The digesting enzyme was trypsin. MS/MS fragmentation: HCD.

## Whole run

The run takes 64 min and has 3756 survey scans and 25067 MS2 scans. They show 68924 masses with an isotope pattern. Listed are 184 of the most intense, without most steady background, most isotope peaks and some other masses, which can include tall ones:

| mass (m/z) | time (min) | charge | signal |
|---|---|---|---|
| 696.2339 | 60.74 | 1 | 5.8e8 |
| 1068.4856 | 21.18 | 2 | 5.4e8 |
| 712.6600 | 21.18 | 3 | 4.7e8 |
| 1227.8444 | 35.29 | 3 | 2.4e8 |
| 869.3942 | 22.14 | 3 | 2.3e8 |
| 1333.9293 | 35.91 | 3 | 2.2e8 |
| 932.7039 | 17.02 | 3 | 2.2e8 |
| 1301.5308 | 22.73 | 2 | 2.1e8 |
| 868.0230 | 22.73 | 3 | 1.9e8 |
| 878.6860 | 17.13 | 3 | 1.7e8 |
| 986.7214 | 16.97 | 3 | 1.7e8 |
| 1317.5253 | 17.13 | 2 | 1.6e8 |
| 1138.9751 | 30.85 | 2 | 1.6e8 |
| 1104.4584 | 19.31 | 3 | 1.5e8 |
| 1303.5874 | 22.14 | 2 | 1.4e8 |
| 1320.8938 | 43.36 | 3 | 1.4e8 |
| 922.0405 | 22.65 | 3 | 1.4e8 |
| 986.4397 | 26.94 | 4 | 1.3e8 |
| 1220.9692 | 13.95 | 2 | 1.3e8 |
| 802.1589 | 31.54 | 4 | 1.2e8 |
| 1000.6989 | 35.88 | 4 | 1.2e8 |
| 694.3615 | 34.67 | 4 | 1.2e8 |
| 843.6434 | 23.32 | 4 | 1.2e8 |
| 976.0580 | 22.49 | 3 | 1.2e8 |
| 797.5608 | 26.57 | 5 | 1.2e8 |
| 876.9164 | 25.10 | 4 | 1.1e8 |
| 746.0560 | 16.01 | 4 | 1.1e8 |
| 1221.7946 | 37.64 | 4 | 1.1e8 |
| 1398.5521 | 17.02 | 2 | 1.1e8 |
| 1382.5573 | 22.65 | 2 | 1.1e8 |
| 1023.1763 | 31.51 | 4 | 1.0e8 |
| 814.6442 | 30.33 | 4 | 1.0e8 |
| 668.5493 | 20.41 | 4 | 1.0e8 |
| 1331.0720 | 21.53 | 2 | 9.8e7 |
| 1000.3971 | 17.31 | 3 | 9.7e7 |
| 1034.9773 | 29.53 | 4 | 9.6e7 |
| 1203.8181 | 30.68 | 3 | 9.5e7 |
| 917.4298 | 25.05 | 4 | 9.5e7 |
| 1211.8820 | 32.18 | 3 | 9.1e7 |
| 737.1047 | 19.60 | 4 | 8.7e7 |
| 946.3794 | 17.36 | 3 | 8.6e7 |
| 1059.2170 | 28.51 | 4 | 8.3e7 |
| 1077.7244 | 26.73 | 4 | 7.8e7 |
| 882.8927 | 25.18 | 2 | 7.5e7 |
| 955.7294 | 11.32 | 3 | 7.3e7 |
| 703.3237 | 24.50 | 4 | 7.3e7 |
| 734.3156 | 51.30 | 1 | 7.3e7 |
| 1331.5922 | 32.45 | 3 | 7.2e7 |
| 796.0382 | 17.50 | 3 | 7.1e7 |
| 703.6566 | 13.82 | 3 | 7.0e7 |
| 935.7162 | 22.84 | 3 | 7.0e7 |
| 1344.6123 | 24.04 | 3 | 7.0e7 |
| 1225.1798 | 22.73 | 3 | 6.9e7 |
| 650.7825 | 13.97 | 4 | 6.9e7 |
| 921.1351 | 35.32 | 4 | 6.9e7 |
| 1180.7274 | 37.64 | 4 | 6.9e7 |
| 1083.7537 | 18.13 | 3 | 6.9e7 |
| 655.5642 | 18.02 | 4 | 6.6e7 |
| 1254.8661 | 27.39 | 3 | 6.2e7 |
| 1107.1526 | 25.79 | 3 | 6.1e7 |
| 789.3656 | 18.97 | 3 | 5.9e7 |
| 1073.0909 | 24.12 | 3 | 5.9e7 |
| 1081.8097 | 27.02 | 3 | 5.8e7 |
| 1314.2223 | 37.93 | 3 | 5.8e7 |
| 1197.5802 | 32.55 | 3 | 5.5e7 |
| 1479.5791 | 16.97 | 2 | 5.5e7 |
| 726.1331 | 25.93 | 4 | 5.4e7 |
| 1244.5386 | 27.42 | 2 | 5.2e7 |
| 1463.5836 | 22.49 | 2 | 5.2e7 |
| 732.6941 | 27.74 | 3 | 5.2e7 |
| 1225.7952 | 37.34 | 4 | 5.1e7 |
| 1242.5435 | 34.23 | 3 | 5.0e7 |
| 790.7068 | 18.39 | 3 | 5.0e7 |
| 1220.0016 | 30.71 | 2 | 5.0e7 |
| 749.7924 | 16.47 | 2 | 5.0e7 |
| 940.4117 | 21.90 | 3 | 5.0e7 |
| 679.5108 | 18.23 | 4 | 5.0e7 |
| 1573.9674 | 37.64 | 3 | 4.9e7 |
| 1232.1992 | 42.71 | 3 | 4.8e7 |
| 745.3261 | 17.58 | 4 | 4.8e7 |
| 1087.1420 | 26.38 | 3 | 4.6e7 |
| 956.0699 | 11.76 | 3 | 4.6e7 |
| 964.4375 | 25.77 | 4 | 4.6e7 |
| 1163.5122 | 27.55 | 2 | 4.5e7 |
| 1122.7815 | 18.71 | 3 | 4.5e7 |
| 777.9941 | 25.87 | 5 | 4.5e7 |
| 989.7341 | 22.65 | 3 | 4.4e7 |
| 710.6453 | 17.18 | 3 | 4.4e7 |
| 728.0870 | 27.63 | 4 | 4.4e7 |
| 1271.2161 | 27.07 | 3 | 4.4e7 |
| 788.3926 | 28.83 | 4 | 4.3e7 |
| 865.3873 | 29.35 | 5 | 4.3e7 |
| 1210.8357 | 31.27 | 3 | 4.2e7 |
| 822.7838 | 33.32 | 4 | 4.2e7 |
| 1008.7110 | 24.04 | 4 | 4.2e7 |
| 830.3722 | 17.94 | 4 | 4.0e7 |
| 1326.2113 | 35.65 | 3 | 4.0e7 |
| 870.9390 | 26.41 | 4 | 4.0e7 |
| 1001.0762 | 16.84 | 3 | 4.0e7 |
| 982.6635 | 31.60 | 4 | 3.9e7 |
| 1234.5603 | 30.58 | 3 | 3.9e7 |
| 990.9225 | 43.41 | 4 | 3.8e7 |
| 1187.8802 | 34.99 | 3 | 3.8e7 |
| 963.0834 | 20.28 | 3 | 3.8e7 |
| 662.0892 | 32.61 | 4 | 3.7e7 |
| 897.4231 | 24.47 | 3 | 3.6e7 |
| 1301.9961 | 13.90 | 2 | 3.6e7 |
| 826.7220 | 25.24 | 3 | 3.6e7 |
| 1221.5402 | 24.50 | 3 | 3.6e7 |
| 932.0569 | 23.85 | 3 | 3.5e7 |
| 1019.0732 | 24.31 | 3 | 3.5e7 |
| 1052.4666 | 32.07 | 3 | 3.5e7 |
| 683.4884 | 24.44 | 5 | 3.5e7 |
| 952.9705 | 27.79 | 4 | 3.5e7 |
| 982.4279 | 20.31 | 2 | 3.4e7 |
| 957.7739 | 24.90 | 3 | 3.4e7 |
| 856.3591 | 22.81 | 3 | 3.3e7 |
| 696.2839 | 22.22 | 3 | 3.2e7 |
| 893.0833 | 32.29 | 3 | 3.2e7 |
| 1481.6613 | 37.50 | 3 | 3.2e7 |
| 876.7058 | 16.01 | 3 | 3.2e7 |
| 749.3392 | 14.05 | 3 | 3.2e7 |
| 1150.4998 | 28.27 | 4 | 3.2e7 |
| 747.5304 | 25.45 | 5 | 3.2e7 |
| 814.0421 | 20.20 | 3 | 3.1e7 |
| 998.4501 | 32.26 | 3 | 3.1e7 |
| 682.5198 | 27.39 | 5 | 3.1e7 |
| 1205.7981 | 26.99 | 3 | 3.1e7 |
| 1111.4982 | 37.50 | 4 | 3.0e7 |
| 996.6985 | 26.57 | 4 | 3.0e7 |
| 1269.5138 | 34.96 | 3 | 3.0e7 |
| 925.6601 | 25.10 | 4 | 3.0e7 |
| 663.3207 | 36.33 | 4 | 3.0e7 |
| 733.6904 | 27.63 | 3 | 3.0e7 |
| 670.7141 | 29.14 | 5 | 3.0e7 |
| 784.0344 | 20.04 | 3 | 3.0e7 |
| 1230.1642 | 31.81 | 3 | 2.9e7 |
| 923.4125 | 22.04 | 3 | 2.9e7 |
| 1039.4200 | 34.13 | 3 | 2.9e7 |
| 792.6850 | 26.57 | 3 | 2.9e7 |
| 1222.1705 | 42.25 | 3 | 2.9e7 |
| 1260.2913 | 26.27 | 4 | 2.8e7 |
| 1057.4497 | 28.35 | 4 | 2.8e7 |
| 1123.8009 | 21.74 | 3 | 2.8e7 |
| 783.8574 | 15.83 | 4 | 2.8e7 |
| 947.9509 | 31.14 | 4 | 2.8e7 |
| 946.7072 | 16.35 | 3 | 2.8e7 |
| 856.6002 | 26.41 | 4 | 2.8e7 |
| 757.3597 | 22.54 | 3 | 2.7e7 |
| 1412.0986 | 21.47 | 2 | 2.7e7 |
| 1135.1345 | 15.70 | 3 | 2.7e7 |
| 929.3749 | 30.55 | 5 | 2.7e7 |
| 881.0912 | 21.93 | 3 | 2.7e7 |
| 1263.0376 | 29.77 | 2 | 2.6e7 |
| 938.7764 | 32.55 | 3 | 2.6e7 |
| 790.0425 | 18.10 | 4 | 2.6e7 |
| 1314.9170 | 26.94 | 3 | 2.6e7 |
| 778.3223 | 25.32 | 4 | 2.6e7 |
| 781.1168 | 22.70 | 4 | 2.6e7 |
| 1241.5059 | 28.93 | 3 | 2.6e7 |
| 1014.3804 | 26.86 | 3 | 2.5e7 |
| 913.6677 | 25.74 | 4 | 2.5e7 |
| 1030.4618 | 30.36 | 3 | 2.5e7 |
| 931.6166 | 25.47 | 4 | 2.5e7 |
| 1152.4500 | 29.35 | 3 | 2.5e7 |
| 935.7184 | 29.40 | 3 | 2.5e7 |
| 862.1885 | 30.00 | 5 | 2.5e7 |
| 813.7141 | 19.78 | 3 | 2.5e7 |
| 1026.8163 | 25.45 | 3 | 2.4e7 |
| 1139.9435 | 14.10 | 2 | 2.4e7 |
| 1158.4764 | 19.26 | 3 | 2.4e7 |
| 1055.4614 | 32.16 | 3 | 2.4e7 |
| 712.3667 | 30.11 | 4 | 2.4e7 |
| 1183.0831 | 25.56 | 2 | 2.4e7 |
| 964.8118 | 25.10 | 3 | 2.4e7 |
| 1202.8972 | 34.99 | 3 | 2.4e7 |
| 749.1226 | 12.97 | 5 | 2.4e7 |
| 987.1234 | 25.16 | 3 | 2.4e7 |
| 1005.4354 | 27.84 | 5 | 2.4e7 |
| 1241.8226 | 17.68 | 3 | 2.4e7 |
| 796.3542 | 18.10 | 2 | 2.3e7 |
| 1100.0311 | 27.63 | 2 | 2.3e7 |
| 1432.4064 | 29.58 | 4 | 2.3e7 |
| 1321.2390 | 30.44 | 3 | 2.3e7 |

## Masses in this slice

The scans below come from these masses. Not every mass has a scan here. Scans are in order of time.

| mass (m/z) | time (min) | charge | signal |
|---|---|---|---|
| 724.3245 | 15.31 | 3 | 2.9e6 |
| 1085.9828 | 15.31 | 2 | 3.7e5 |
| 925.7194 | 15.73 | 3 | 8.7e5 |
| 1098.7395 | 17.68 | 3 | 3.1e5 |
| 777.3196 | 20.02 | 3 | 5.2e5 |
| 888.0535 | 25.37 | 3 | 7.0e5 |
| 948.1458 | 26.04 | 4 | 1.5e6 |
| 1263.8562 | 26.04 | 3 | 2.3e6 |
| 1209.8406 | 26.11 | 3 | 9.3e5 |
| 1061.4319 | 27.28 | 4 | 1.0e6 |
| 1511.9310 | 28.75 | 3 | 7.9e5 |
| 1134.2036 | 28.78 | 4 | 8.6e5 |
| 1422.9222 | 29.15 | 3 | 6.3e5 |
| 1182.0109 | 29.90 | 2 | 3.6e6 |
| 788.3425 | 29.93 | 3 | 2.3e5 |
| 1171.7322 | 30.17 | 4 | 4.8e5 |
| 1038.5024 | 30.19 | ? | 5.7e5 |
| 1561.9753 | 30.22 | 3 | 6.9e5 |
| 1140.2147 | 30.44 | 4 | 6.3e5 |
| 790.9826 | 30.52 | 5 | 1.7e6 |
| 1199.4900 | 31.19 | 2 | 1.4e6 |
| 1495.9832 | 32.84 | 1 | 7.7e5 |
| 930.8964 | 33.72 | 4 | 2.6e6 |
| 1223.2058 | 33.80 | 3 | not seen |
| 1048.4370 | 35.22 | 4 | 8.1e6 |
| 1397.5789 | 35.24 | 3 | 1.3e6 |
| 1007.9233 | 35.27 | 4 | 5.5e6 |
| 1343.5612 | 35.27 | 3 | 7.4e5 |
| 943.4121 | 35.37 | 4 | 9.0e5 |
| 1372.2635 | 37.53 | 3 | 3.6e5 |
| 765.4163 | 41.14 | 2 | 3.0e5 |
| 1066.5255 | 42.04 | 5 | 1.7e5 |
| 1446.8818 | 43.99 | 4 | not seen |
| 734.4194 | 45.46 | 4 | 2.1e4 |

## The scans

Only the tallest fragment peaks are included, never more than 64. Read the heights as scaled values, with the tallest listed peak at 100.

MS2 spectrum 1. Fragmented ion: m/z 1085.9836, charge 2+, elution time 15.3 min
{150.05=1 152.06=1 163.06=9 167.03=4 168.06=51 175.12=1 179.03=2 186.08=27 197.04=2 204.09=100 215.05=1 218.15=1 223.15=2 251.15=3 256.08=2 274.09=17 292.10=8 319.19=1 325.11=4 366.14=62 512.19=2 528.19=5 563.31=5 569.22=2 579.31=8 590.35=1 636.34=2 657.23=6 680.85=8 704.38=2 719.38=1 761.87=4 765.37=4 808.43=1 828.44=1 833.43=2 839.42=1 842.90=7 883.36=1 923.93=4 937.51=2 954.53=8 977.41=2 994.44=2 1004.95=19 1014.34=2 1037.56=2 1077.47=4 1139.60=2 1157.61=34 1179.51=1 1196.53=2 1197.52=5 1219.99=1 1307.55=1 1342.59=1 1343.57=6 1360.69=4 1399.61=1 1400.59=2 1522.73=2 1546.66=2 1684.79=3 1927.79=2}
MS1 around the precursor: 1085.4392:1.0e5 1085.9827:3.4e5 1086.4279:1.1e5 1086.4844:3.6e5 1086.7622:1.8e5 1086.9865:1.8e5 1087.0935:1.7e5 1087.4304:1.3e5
Peptide candidates:
#1 HLNGTITAK with an N-glycan of about 1216 Da, composition not settled, 90%
Ions assigned:
ion	m/z
y2	218.15
y3	319.19
y6	590.35
y7	704.38
b2	251.15
b6	636.34
b8	808.43
b7-H2O	719.38
a2	223.15
HexNAc-2H2O	168.06
HexNAc-H2O	186.08
HexNAc	204.09
HexHexNAc	366.14
Hex2HexNAc	528.19
Y1++	579.31
Y2++	680.85
Y3++	761.87
Y4++	842.90
Y5++	923.93
Y0	954.53
Y1	1157.61
Y2	1360.69
Y3	1522.73
Y4	1684.79

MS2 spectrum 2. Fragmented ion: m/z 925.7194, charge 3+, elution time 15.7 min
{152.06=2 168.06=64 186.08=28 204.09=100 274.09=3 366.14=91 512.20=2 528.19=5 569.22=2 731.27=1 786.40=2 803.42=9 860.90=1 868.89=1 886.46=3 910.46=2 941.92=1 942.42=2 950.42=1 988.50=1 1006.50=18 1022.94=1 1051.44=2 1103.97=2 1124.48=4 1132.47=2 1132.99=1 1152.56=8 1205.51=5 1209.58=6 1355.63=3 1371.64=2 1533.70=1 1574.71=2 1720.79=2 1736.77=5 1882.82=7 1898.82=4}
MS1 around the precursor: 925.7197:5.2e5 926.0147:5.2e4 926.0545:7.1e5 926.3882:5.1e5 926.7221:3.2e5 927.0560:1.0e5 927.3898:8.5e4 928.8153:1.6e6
Peptide candidates: none found

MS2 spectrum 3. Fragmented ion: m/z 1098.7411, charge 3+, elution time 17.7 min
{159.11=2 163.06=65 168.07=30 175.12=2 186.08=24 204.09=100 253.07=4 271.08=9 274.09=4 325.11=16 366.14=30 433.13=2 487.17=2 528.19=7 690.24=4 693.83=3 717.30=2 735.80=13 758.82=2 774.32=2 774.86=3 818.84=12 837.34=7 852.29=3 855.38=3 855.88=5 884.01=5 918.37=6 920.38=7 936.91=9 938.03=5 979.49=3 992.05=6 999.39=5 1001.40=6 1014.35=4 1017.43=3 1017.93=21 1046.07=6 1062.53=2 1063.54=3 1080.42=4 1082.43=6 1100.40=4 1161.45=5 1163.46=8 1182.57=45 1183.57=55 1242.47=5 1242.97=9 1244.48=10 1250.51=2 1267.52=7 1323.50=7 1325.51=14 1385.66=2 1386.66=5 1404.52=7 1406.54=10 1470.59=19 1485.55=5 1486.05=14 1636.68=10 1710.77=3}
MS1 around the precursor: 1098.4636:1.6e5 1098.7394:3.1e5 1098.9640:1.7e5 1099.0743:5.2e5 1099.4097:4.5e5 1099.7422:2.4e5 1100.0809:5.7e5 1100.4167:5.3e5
Peptide candidates:
#1 MNFTGGDTC[+57.0215]HK carrying about 2027 Da of N-glycan of unsettled composition, 90%
Ions assigned:
ion	m/z
y6	717.30
y7	774.32
HexNAc-2H2O	168.07
HexNAc-H2O	186.08
HexNAc	204.09
HexHexNAc	366.14
Hex2HexNAc	528.19
Y1++	735.80
Y2++	837.34
Y3++	918.37
Y4++	999.39
Y5++	1080.42
Y0	1267.52
Y1	1470.59

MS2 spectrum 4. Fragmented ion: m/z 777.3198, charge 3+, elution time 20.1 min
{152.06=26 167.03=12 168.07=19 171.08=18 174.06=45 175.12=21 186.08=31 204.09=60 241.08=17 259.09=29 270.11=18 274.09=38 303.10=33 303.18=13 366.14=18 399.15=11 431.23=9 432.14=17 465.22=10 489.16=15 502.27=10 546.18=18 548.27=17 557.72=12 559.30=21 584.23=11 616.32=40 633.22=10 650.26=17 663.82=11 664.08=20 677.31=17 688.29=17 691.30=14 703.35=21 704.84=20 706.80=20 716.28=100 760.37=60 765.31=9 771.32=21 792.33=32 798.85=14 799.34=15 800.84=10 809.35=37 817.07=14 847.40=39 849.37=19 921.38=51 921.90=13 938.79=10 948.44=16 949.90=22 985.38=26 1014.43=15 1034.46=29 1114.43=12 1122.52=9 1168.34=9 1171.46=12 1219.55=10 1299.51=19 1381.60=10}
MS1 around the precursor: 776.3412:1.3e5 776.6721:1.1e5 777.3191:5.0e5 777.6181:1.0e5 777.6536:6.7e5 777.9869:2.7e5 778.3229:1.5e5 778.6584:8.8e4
Peptide candidates:
#1 [+42.0106]-MEEGGSTGSAGSDSSTSGSGGAQQR, 99%
Ions assigned:
ion	m/z
y1	175.12
y2	303.18
y3	431.23
y4	502.27
y5	559.30
y6	616.32
y7	703.35
y8	760.37
y9	847.40
y10	948.44
y12	1122.52
y15	1381.60
y15++	691.30
y18++	798.85
y19++	849.37
y22++	949.90
y23++	1014.43
b1	174.06
b2	303.10
b3	432.14
b4	489.16
b5	546.18
b6	633.22
precursor-H2O+++	771.32
internal EE-H2O	241.08
internal EE	259.09

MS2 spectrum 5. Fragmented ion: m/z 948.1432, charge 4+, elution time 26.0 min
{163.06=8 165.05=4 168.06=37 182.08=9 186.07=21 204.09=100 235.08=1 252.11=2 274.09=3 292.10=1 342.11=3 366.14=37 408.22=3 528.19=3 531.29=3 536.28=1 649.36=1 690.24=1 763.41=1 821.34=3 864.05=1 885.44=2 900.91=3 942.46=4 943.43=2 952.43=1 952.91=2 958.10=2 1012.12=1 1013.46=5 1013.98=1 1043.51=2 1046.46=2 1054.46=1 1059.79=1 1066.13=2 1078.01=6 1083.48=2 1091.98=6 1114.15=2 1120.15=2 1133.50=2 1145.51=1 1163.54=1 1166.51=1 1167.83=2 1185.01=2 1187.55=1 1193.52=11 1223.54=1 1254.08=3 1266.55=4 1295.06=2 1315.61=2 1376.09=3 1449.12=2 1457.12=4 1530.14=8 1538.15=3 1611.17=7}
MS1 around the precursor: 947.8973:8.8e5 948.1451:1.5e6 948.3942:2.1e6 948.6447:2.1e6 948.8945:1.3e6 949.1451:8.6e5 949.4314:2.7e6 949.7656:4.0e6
Peptide candidates:
#1 NHTC[+57.0215]NLQQTC[+57.0215]YNLQGGFK carrying about 1607 Da of N-glycan of unsettled composition, 90%
Ions assigned:
ion	m/z
y4	408.22
y5	536.28
y6	649.36
y7	763.41
y10	1187.55
y11	1315.61
b2	252.11
b2-NH3	235.08
HexNAc-2H2O	168.06
HexNAc-H2O	186.07
HexNAc	204.09
HexHexNAc	366.14
Hex2HexNAc	528.19
Y0++	1091.98
Y1++	1193.52
Y1+Fuc++	1266.55
Y2++	1295.06
Y3++	1376.09
Y4++	1457.12
Y5++	1538.15

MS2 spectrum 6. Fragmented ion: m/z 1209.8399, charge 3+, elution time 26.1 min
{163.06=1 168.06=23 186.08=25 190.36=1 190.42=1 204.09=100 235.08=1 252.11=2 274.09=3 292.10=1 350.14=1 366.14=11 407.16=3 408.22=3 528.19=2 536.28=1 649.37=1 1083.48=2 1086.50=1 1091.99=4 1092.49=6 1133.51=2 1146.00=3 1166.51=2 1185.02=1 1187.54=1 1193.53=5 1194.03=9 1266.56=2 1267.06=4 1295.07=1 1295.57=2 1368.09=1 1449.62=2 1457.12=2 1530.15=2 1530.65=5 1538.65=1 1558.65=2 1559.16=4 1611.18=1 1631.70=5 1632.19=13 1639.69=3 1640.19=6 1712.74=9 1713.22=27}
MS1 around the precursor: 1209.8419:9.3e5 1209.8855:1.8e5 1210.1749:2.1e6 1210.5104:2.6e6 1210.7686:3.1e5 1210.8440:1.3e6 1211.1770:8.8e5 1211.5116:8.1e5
Peptide candidates:
#1 NHTC[+57.0215]NLQQTC[+57.0215]YNLQGGFK with an N-glycan of about 1445 Da, composition not settled, 90%
Ions assigned:
ion	m/z
y4	408.22
y5	536.28
y6	649.37
y9	1086.50
y10	1187.54
b2	252.11
b2-NH3	235.08
HexNAc-2H2O	168.06
HexNAc-H2O	186.08
HexNAc	204.09
HexHexNAc	366.14
Hex2HexNAc	528.19
Y0++	1091.99
Y1++	1193.53
Y1+Fuc++	1266.56
Y2++	1295.07
Y2+Fuc++	1368.09
Y4++	1457.12
Y0++ iso1	1092.49
Y1++ iso1	1194.03
Y1+Fuc++ iso1	1267.06
Y2++ iso1	1295.57

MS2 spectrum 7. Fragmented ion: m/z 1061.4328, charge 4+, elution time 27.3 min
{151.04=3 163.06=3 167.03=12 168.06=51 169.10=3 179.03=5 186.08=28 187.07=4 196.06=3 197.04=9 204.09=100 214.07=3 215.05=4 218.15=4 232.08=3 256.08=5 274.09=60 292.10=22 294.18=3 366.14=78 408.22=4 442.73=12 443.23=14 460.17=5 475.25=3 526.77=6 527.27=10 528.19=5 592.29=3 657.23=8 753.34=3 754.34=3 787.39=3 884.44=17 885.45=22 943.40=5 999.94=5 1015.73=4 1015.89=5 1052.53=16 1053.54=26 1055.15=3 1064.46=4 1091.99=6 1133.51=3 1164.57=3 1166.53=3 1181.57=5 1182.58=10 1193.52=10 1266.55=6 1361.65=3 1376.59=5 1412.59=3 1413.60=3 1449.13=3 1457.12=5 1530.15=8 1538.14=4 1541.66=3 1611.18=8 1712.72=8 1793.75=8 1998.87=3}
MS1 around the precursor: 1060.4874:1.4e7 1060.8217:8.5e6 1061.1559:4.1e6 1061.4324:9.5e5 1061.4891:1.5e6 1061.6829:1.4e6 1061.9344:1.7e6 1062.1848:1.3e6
Peptide candidates: not identified

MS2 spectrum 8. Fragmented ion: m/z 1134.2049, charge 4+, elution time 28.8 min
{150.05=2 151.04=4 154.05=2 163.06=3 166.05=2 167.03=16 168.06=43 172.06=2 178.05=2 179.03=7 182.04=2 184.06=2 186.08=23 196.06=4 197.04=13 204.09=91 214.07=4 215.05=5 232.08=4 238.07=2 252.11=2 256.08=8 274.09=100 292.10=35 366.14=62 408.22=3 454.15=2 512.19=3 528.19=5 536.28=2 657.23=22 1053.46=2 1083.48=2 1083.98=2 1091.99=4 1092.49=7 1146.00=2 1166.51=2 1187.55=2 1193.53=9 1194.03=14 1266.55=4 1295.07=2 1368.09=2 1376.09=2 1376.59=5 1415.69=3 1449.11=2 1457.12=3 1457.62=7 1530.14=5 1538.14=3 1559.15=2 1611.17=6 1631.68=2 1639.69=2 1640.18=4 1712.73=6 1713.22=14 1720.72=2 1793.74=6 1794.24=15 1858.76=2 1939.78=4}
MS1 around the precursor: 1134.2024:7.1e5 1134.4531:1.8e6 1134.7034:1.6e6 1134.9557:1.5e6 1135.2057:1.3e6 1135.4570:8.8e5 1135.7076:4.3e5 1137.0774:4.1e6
Peptide candidates:
#1 N[+2350.8304]HTC[+57.0215]NLQQTC[+57.0215]YNLQGGFK, 90%
Ions assigned:
ion	m/z
y4	408.22
y5	536.28
y10	1187.55
b2	252.11
HexNAc-2H2O	168.06
HexNAc-H2O	186.08
HexNAc	204.09
NeuAc-H2O	274.09
NeuAc	292.10
HexHexNAc	366.14
HexHexNAcFuc	512.19
Hex2HexNAc	528.19
HexHexNAcNeuAc	657.23
Y0++	1091.99
Y1++	1193.53
Y1+Fuc++	1266.55
Y2++	1295.07
Y2+Fuc++	1368.09
Y3++	1376.09
Y4++	1457.12
Y5++	1538.14
Y0++ iso1	1092.49
Y1++ iso1	1194.03
Y3++ iso1	1376.59
Y4++ iso1	1457.62

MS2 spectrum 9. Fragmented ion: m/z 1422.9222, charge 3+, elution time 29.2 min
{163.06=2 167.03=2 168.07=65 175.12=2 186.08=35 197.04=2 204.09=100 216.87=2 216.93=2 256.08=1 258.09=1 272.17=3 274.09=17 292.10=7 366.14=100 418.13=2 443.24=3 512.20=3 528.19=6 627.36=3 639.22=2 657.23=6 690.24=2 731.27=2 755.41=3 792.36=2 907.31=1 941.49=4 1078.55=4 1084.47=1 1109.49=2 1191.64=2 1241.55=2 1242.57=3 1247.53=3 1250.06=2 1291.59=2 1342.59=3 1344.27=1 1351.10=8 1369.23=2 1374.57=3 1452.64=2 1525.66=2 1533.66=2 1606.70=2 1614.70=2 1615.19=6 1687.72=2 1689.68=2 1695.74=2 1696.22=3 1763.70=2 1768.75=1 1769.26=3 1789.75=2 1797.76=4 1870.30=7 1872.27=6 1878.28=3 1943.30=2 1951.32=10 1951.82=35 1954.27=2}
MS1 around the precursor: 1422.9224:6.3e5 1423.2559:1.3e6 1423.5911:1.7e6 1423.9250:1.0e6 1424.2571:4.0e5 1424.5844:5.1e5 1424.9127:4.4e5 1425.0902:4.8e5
Peptide candidates:
#1 C[+57.0215]SGDGLDSDGNQTLHWQAIGNPR plus an N-glycan near 1769 Da; its composition is open, 90%
Ions assigned:
ion	m/z
y1	175.12
y2	272.17
y4	443.24
y6	627.36
y7	755.41
y8	941.49
y9	1078.55
y10	1191.64
b9	907.31
HexNAc-2H2O	168.07
HexNAc-H2O	186.08
HexNAc	204.09
HexHexNAc	366.14
HexHexNAcFuc	512.20
Hex2HexNAc	528.19
Y1++	1351.10
Y2++	1452.64
Y2+Fuc++	1525.66
Y3++	1533.66
Y4++	1614.70
Y4++ iso1	1615.19

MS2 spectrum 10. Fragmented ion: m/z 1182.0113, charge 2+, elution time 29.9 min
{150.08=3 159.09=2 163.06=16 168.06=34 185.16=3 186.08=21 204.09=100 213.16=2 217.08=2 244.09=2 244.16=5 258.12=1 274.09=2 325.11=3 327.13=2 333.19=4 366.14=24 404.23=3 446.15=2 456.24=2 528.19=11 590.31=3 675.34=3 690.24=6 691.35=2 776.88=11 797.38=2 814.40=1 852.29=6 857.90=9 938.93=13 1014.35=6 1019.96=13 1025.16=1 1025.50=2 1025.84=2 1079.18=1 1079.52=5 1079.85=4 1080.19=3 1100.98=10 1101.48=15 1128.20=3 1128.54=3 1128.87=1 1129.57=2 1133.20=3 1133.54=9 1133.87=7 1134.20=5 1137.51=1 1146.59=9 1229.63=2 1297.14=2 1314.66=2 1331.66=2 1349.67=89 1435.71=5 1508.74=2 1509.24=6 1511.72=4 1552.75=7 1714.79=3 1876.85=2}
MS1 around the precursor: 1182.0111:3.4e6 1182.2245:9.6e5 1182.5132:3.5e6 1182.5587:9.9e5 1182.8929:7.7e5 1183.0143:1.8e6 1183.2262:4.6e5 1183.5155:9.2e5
Peptide candidates:
#1 VIN[+1216.4229]ETWAWK, 90%
Ions assigned:
ion	m/z
y2	333.19
y3	404.23
y4	590.31
y5	691.35
b2	213.16
b4	456.24
b7	814.40
b7-NH3	797.38
a2	185.16
HexNAc-2H2O	168.06
HexNAc-H2O	186.08
HexNAc	204.09
HexHexNAc	366.14
Hex2HexNAc	528.19
Y1++	675.34
Y2++	776.88
Y3++	857.90
Y4++	938.93
Y5++	1019.96
Y0	1146.59
Y1	1349.67
Y2	1552.75
Y3	1714.79
Y4	1876.85
internal NE	244.09
internal WA	258.12
immonium W	159.09

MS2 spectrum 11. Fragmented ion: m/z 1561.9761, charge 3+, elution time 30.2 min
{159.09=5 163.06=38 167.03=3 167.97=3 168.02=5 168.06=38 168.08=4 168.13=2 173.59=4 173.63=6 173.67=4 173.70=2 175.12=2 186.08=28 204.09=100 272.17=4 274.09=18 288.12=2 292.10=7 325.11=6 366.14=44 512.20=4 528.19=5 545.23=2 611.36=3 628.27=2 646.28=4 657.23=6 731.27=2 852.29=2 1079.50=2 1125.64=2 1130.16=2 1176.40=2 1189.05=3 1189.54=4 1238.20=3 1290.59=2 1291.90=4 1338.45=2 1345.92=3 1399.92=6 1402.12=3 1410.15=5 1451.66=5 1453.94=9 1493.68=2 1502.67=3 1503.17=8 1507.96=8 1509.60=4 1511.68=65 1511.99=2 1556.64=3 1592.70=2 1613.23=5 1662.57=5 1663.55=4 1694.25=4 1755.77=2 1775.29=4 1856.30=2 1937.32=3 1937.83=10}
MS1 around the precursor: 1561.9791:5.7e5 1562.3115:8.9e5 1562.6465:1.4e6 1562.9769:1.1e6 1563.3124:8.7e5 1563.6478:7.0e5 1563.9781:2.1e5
Peptide candidates:
#1 GETWATPNC[+57.0215]SEATC[+57.0215]EGNNVISLRPR carrying about 1865 Da of N-glycan of unsettled composition, 90%
Ions assigned:
ion	m/z
y1	175.12
y2	272.17
y10	1125.64
b3	288.12
b5	545.23
b6	646.28
y5-NH3	611.36
b6-H2O	628.27
HexNAc-2H2O	168.06
HexNAc-H2O	186.08
HexNAc	204.09
HexHexNAc	366.14
Hex2HexNAc	528.19
Y0++	1410.15
Y1++	1511.68
Y2++	1613.23
Y3++	1694.25
Y5++	1856.30
immonium W	159.09

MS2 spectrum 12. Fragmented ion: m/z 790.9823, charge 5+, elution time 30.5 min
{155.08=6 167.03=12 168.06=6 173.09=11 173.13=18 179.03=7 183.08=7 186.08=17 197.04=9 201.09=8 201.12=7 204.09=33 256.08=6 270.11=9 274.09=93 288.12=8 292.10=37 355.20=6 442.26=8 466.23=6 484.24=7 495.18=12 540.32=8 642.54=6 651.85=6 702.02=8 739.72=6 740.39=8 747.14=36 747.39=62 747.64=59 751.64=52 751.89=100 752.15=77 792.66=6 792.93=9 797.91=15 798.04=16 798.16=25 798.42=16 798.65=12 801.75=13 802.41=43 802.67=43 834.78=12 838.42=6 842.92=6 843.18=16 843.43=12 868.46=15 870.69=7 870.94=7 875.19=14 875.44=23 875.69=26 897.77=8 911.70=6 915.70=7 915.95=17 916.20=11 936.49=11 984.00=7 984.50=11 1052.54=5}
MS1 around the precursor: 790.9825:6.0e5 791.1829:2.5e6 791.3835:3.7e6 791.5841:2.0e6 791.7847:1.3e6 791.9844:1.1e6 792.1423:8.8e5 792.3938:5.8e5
Peptide candidates: no peptide assigned

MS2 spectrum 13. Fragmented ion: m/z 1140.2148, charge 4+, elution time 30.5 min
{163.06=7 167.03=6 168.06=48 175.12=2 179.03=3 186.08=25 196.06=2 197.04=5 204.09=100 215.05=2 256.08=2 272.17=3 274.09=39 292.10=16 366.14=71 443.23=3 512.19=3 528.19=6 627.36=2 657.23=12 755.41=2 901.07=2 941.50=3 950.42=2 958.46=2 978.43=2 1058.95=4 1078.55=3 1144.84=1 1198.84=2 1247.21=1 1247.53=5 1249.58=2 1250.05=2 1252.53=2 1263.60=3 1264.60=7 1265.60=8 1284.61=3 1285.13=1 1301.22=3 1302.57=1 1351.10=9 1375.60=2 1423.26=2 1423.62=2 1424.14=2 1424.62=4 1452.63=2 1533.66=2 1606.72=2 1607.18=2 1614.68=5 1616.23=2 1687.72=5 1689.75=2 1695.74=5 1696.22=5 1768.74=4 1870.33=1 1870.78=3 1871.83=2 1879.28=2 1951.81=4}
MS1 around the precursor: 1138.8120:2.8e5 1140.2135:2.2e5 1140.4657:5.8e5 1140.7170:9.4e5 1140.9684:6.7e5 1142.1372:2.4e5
Peptide candidates:
#1 C[+57.0215]SGDGLDSDGN[+2059.7349]QTLHWQAIGNPR, 90%
Ions assigned:
ion	m/z
y1	175.12
y2	272.17
y4	443.23
y6	627.36
y7	755.41
y8	941.50
y9	1078.55
HexNAc-2H2O	168.06
HexNAc-H2O	186.08
HexNAc	204.09
NeuAc-H2O	274.09
NeuAc	292.10
HexHexNAc	366.14
HexHexNAcFuc	512.19
Hex2HexNAc	528.19
HexHexNAcNeuAc	657.23
Y1+++	901.07
Y1++	1351.10
Y2++	1452.63
Y3++	1533.66
Y4++	1614.68

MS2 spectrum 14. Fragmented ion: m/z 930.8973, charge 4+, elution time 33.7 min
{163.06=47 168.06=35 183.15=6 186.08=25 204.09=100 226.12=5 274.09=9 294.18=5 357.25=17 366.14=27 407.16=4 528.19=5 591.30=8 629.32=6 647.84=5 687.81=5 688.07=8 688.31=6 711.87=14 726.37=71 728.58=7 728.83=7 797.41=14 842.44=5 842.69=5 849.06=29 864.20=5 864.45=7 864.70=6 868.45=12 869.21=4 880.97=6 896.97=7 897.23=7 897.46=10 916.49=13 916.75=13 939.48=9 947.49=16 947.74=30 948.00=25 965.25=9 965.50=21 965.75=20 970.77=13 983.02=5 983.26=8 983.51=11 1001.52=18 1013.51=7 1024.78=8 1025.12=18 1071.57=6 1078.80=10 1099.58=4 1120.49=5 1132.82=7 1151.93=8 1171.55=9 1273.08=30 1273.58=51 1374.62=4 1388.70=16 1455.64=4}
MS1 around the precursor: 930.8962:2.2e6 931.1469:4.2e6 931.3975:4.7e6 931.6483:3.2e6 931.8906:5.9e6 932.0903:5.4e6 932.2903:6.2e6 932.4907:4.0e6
Peptide candidates: no peptide assigned

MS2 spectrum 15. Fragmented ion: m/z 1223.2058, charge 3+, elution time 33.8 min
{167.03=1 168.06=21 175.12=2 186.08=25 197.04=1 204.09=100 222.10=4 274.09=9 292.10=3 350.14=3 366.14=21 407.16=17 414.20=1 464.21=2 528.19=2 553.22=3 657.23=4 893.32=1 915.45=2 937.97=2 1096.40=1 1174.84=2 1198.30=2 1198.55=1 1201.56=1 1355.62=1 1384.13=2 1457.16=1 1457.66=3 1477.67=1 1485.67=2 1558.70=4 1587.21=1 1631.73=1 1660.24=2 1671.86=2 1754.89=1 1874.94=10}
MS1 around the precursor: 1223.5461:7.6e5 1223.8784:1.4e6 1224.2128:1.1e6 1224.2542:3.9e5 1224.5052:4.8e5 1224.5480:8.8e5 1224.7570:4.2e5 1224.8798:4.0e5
Peptide candidates:
#1 GDQLILNLNN[+1995.7301]ISSDR, 90%
Ions assigned:
ion	m/z
y1	175.12
y4	464.21
b4	414.20
HexNAc-2H2O	168.06
HexNAc-H2O	186.08
HexNAc	204.09
NeuAc-H2O	274.09
NeuAc	292.10
HexHexNAc	366.14
Hex2HexNAc	528.19
HexHexNAcNeuAc	657.23
Y1++	937.97
Y4++	1201.56
Y0	1671.86
Y1	1874.94

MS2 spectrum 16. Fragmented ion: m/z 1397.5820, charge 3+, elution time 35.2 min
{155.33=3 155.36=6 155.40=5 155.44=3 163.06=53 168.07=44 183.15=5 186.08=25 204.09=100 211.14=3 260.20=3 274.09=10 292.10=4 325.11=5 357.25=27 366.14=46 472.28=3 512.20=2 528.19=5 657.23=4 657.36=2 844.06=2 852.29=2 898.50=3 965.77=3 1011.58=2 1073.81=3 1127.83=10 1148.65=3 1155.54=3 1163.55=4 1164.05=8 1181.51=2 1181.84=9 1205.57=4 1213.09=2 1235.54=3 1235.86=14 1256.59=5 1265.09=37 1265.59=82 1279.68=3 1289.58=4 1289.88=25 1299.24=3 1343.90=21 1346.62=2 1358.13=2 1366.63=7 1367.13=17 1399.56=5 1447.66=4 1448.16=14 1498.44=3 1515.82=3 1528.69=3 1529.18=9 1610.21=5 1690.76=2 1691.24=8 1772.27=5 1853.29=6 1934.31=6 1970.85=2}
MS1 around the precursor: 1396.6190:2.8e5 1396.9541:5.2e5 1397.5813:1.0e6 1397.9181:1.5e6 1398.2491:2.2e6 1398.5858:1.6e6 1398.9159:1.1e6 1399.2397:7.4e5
Peptide candidates:
#1 YGNMTEDHVMHLLQNADPLK with an N-glycan of about 1865 Da, composition not settled, 90%
Ions assigned:
ion	m/z
y2	260.20
y3	357.25
y4	472.28
y6	657.36
y8	898.50
y9	1011.58
y10	1148.65
y11	1279.68
y13	1515.82
HexNAc-2H2O	168.07
HexNAc-H2O	186.08
HexNAc	204.09
HexHexNAc	366.14
Hex2HexNAc	528.19
Y0++	1163.55
Y1++	1265.09
Y2++	1366.63
Y3++	1447.66
Y4++	1528.69
internal PL-CO	183.15
internal PL	211.14
Y0++ iso1	1164.05
Y1++ iso1	1265.59
Y2++ iso1	1367.13
Y3++ iso1	1448.16
Y4++ iso1	1529.18

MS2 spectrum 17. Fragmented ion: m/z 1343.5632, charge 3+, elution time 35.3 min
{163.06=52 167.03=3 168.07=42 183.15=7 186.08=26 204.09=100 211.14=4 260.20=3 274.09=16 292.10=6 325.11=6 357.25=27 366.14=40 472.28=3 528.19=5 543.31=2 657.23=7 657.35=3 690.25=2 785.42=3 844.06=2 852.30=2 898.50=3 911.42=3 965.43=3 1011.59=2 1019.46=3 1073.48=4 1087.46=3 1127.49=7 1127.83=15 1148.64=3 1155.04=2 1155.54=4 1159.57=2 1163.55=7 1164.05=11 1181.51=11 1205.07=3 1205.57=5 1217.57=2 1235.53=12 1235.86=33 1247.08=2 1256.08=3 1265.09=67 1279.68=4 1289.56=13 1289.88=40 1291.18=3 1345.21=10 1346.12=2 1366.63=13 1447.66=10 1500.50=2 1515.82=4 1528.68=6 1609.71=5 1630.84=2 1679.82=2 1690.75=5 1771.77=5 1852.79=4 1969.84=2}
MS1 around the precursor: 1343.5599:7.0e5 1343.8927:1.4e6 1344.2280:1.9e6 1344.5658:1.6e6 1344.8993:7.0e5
Peptide candidates:
#1 YGNMTEDHVMHLLQNADPLK with an N-glycan of about 1703 Da, composition not settled, 90%
Ions assigned:
ion	m/z
y2	260.20
y3	357.25
y4	472.28
y5	543.31
y6	657.35
y7	785.42
y8	898.50
y9	1011.59
y10	1148.64
y11	1279.68
y13	1515.82
y14	1630.84
b17	1969.84
HexNAc-2H2O	168.07
HexNAc-H2O	186.08
HexNAc	204.09
HexHexNAc	366.14
Hex2HexNAc	528.19
Y2+++	911.42
Y3+++	965.43
Y4+++	1019.46
Y5+++	1073.48
Y0++	1163.55
Y1++	1265.09
Y2++	1366.63
Y3++	1447.66
Y4++	1528.68
Y5++	1609.71
internal PL-CO	183.15
internal PL	211.14
Y0++ iso1	1164.05

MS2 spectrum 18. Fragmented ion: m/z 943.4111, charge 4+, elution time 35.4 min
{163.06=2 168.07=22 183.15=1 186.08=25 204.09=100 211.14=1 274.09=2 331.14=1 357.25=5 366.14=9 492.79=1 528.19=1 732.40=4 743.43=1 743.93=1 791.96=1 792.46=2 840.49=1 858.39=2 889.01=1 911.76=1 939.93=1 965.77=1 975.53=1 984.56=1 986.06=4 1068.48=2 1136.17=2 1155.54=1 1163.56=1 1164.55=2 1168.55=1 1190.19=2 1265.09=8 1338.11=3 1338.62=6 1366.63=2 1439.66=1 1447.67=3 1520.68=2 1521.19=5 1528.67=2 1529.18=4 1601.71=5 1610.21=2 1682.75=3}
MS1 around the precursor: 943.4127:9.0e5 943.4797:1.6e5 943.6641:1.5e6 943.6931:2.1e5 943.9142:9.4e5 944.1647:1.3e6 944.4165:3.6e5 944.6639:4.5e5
Peptide candidates: unknown

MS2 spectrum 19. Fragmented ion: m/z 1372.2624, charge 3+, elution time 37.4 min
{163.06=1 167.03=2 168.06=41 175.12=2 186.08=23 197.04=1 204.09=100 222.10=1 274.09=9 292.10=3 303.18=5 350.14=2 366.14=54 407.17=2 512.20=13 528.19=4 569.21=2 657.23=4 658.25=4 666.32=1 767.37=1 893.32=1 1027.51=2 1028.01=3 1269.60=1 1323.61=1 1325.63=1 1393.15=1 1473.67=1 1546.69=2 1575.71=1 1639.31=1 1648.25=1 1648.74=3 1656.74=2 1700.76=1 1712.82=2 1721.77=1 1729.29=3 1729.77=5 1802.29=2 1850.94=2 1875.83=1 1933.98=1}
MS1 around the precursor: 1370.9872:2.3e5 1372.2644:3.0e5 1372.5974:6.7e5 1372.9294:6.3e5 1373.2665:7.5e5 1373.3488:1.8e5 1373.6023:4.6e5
Peptide candidates:
#1 GLC[+57.0215]VLSVGAN[+2262.8143]LTTFDGAR isolated at M+1, 90%
Ions assigned:
ion	m/z
y1	175.12
y3	303.18
y6	666.32
y7	767.37
HexNAc-2H2O	168.06
HexNAc-H2O	186.08
HexNAc	204.09
NeuAc-H2O	274.09
NeuAc	292.10
HexHexNAc	366.14
HexHexNAcFuc	512.20
Hex2HexNAc	528.19
HexHexNAcNeuAc	657.23
Y1++	1027.51
Y0	1850.94
Y1++ iso1	1028.01

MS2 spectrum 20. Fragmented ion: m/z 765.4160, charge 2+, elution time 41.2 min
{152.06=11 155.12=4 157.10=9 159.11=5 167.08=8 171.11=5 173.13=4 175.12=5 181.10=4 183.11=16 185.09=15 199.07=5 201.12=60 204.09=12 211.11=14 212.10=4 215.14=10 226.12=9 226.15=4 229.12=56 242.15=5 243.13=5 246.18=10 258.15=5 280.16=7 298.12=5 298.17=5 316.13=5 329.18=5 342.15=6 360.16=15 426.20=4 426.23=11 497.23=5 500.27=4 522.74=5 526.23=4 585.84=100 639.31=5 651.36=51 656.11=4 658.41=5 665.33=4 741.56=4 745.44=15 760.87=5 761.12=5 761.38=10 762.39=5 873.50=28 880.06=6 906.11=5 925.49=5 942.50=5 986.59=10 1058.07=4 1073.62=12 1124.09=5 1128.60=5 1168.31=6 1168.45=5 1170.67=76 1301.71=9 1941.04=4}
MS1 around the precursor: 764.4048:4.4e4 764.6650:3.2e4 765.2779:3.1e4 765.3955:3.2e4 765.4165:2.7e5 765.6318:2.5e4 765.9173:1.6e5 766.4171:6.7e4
Peptide candidates:
#1 EVMPSIQSLDALVK, 99%
Ions assigned:
ion	m/z
y2	246.18
y6	658.41
y7	745.44
y8	873.50
y9	986.59
y10	1073.62
y11	1170.67
y11++	585.84
y12	1301.71
y12++	651.36
b2	229.12
b3	360.16
b2-H2O	211.11
b3-H2O	342.15
b5-H2O	526.23
a2	201.12
internal PS-CO	157.10
internal PS-H2O	167.08
internal PS	185.09
internal IQ	242.15
internal PSI-H2O	280.16
internal MPS-H2O	298.12
internal PSI	298.17
internal MPS	316.13
internal SIQ	329.18
internal PSIQ	426.23

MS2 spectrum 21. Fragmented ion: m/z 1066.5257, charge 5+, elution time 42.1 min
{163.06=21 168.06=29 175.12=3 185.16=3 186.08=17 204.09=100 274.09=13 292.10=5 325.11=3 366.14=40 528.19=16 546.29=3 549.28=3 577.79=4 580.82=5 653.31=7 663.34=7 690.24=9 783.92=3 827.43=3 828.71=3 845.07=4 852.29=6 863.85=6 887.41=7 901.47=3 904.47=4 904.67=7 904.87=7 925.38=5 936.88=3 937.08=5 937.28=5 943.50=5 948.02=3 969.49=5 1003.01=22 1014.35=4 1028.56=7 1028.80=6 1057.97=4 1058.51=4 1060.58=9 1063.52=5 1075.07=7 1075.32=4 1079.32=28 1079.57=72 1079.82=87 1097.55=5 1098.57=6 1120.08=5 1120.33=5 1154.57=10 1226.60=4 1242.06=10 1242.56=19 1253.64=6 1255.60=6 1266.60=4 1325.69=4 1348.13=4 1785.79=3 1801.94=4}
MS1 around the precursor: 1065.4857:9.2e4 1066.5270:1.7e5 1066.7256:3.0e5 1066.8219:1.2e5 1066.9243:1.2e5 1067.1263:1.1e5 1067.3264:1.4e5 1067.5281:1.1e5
Peptide candidates: no peptide assigned

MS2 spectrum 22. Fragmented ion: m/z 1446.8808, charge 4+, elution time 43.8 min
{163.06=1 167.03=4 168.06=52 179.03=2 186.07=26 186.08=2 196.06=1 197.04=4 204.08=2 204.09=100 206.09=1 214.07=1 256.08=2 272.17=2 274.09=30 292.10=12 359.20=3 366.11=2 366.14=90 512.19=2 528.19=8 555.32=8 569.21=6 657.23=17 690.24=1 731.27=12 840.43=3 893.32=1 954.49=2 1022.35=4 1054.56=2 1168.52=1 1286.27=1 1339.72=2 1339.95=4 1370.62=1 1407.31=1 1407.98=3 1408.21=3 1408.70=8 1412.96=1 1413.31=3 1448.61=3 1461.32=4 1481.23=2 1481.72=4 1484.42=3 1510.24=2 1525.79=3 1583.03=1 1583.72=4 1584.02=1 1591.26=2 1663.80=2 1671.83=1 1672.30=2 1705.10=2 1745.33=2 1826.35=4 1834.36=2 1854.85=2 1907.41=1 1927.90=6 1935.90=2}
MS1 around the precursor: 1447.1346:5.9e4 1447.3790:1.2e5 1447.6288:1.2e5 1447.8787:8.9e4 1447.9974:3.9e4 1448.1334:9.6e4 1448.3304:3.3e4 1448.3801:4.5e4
Peptide candidates:
#1 DAVAFTC[+57.0215]EPEVQNTTYLWWVNGQSLPVSPR, glycosylated (about 2320 Da of glycan, composition uncertain), 90%
Ions assigned:
ion	m/z
y2	272.17
y3	359.20
y5	555.32
y10	1054.56
y12	1339.72
y13	1525.79
y25++	1481.23
HexNAc-2H2O	168.06
HexNAc-H2O	186.07
HexNAc	204.09
NeuAc-H2O	274.09
NeuAc	292.10
HexHexNAc	366.14
Hex2HexNAc	528.19
HexHexNAcNeuAc	657.23
Y1++	1834.36
Y2++	1935.90
internal GQ	186.08
y25++ iso1	1481.72

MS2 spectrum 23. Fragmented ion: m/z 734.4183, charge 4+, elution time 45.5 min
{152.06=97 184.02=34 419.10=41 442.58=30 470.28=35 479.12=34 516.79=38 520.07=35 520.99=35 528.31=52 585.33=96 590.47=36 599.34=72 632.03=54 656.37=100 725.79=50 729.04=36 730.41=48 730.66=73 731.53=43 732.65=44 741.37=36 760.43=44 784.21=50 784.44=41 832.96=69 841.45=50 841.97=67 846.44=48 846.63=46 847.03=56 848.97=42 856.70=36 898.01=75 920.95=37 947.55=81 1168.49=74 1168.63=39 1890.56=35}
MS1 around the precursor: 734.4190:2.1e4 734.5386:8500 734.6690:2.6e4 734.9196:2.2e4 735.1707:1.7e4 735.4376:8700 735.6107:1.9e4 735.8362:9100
Peptide candidates:
#1 VTFPVRVFHLLGVDTLVVTNAAGGLNPK, 60%
Ions assigned:
ion	m/z
y5	528.31
y6	585.33
y7	656.37
y9	841.45
b16++	898.01
b17++	947.55
b17+++	632.03
b21+++	760.43
b15-NH3++	832.96

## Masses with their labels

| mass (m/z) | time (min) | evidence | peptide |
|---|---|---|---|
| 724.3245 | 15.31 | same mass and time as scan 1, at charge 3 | HLNGTITAK with an N-glycan of about 1216 Da, composition not settled |
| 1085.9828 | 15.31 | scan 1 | HLNGTITAK, glycosylated (about 1216 Da of glycan, composition uncertain) |
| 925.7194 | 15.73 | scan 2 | unlabelled |
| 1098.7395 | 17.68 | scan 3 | MNFTGGDTC[+57.0215]HK plus an N-glycan near 2027 Da; its composition is open |
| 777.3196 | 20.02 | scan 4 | [+42.0106]-MEEGGSTGSAGSDSSTSGSGGAQQR |
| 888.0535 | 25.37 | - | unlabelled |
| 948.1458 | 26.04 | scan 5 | NHTC[+57.0215]NLQQTC[+57.0215]YNLQGGFK carrying about 1607 Da of N-glycan of unsettled composition |
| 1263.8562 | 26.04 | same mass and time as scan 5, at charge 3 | NHTC[+57.0215]NLQQTC[+57.0215]YNLQGGFK plus an N-glycan near 1607 Da; its composition is open |
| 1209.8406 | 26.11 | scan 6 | NHTC[+57.0215]NLQQTC[+57.0215]YNLQGGFK plus an N-glycan near 1445 Da; its composition is open |
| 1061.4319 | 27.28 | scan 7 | unlabelled |
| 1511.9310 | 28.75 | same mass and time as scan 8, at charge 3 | N[+2350.8304]HTC[+57.0215]NLQQTC[+57.0215]YNLQGGFK |
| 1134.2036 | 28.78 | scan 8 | N[+2350.8304]HTC[+57.0215]NLQQTC[+57.0215]YNLQGGFK |
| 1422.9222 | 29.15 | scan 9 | C[+57.0215]SGDGLDSDGNQTLHWQAIGNPR, glycosylated (about 1769 Da of glycan, composition uncertain) |
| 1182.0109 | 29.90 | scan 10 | VIN[+1216.4229]ETWAWK |
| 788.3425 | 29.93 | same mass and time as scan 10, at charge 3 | VIN[+1216.4229]ETWAWK |
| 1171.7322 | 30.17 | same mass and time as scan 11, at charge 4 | GETWATPNC[+57.0215]SEATC[+57.0215]EGNNVISLRPR with an N-glycan of about 1865 Da, composition not settled |
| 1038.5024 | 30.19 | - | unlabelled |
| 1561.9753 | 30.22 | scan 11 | GETWATPNC[+57.0215]SEATC[+57.0215]EGNNVISLRPR carrying about 1865 Da of N-glycan of unsettled composition |
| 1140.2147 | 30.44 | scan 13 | C[+57.0215]SGDGLDSDGN[+2059.7349]QTLHWQAIGNPR |
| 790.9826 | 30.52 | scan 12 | unlabelled |
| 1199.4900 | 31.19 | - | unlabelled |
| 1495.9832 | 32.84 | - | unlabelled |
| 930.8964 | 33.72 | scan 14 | unlabelled |
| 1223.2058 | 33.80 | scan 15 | GDQLILNLNN[+1995.7301]ISSDR |
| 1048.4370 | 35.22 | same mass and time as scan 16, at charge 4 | YGNMTEDHVMHLLQNADPLK plus an N-glycan near 1865 Da; its composition is open |
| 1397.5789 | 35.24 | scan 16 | YGNMTEDHVMHLLQNADPLK plus an N-glycan near 1865 Da; its composition is open |
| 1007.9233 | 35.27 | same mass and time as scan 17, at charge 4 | YGNMTEDHVMHLLQNADPLK plus an N-glycan near 1703 Da; its composition is open |
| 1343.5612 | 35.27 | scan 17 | YGNMTEDHVMHLLQNADPLK plus an N-glycan near 1703 Da; its composition is open |
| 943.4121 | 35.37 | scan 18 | unlabelled |
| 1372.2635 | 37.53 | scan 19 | GLC[+57.0215]VLSVGAN[+2262.8143]LTTFDGAR isolated at M+1 |
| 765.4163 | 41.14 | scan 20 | EVMPSIQSLDALVK |
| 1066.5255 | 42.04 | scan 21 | unlabelled |
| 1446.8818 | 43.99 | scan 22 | DAVAFTC[+57.0215]EPEVQNTTYLWWVNGQSLPVSPR plus an N-glycan near 2320 Da; its composition is open |
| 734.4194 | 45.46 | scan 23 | VTFPVRVFHLLGVDTLVVTNAAGGLNPK (uncertain) |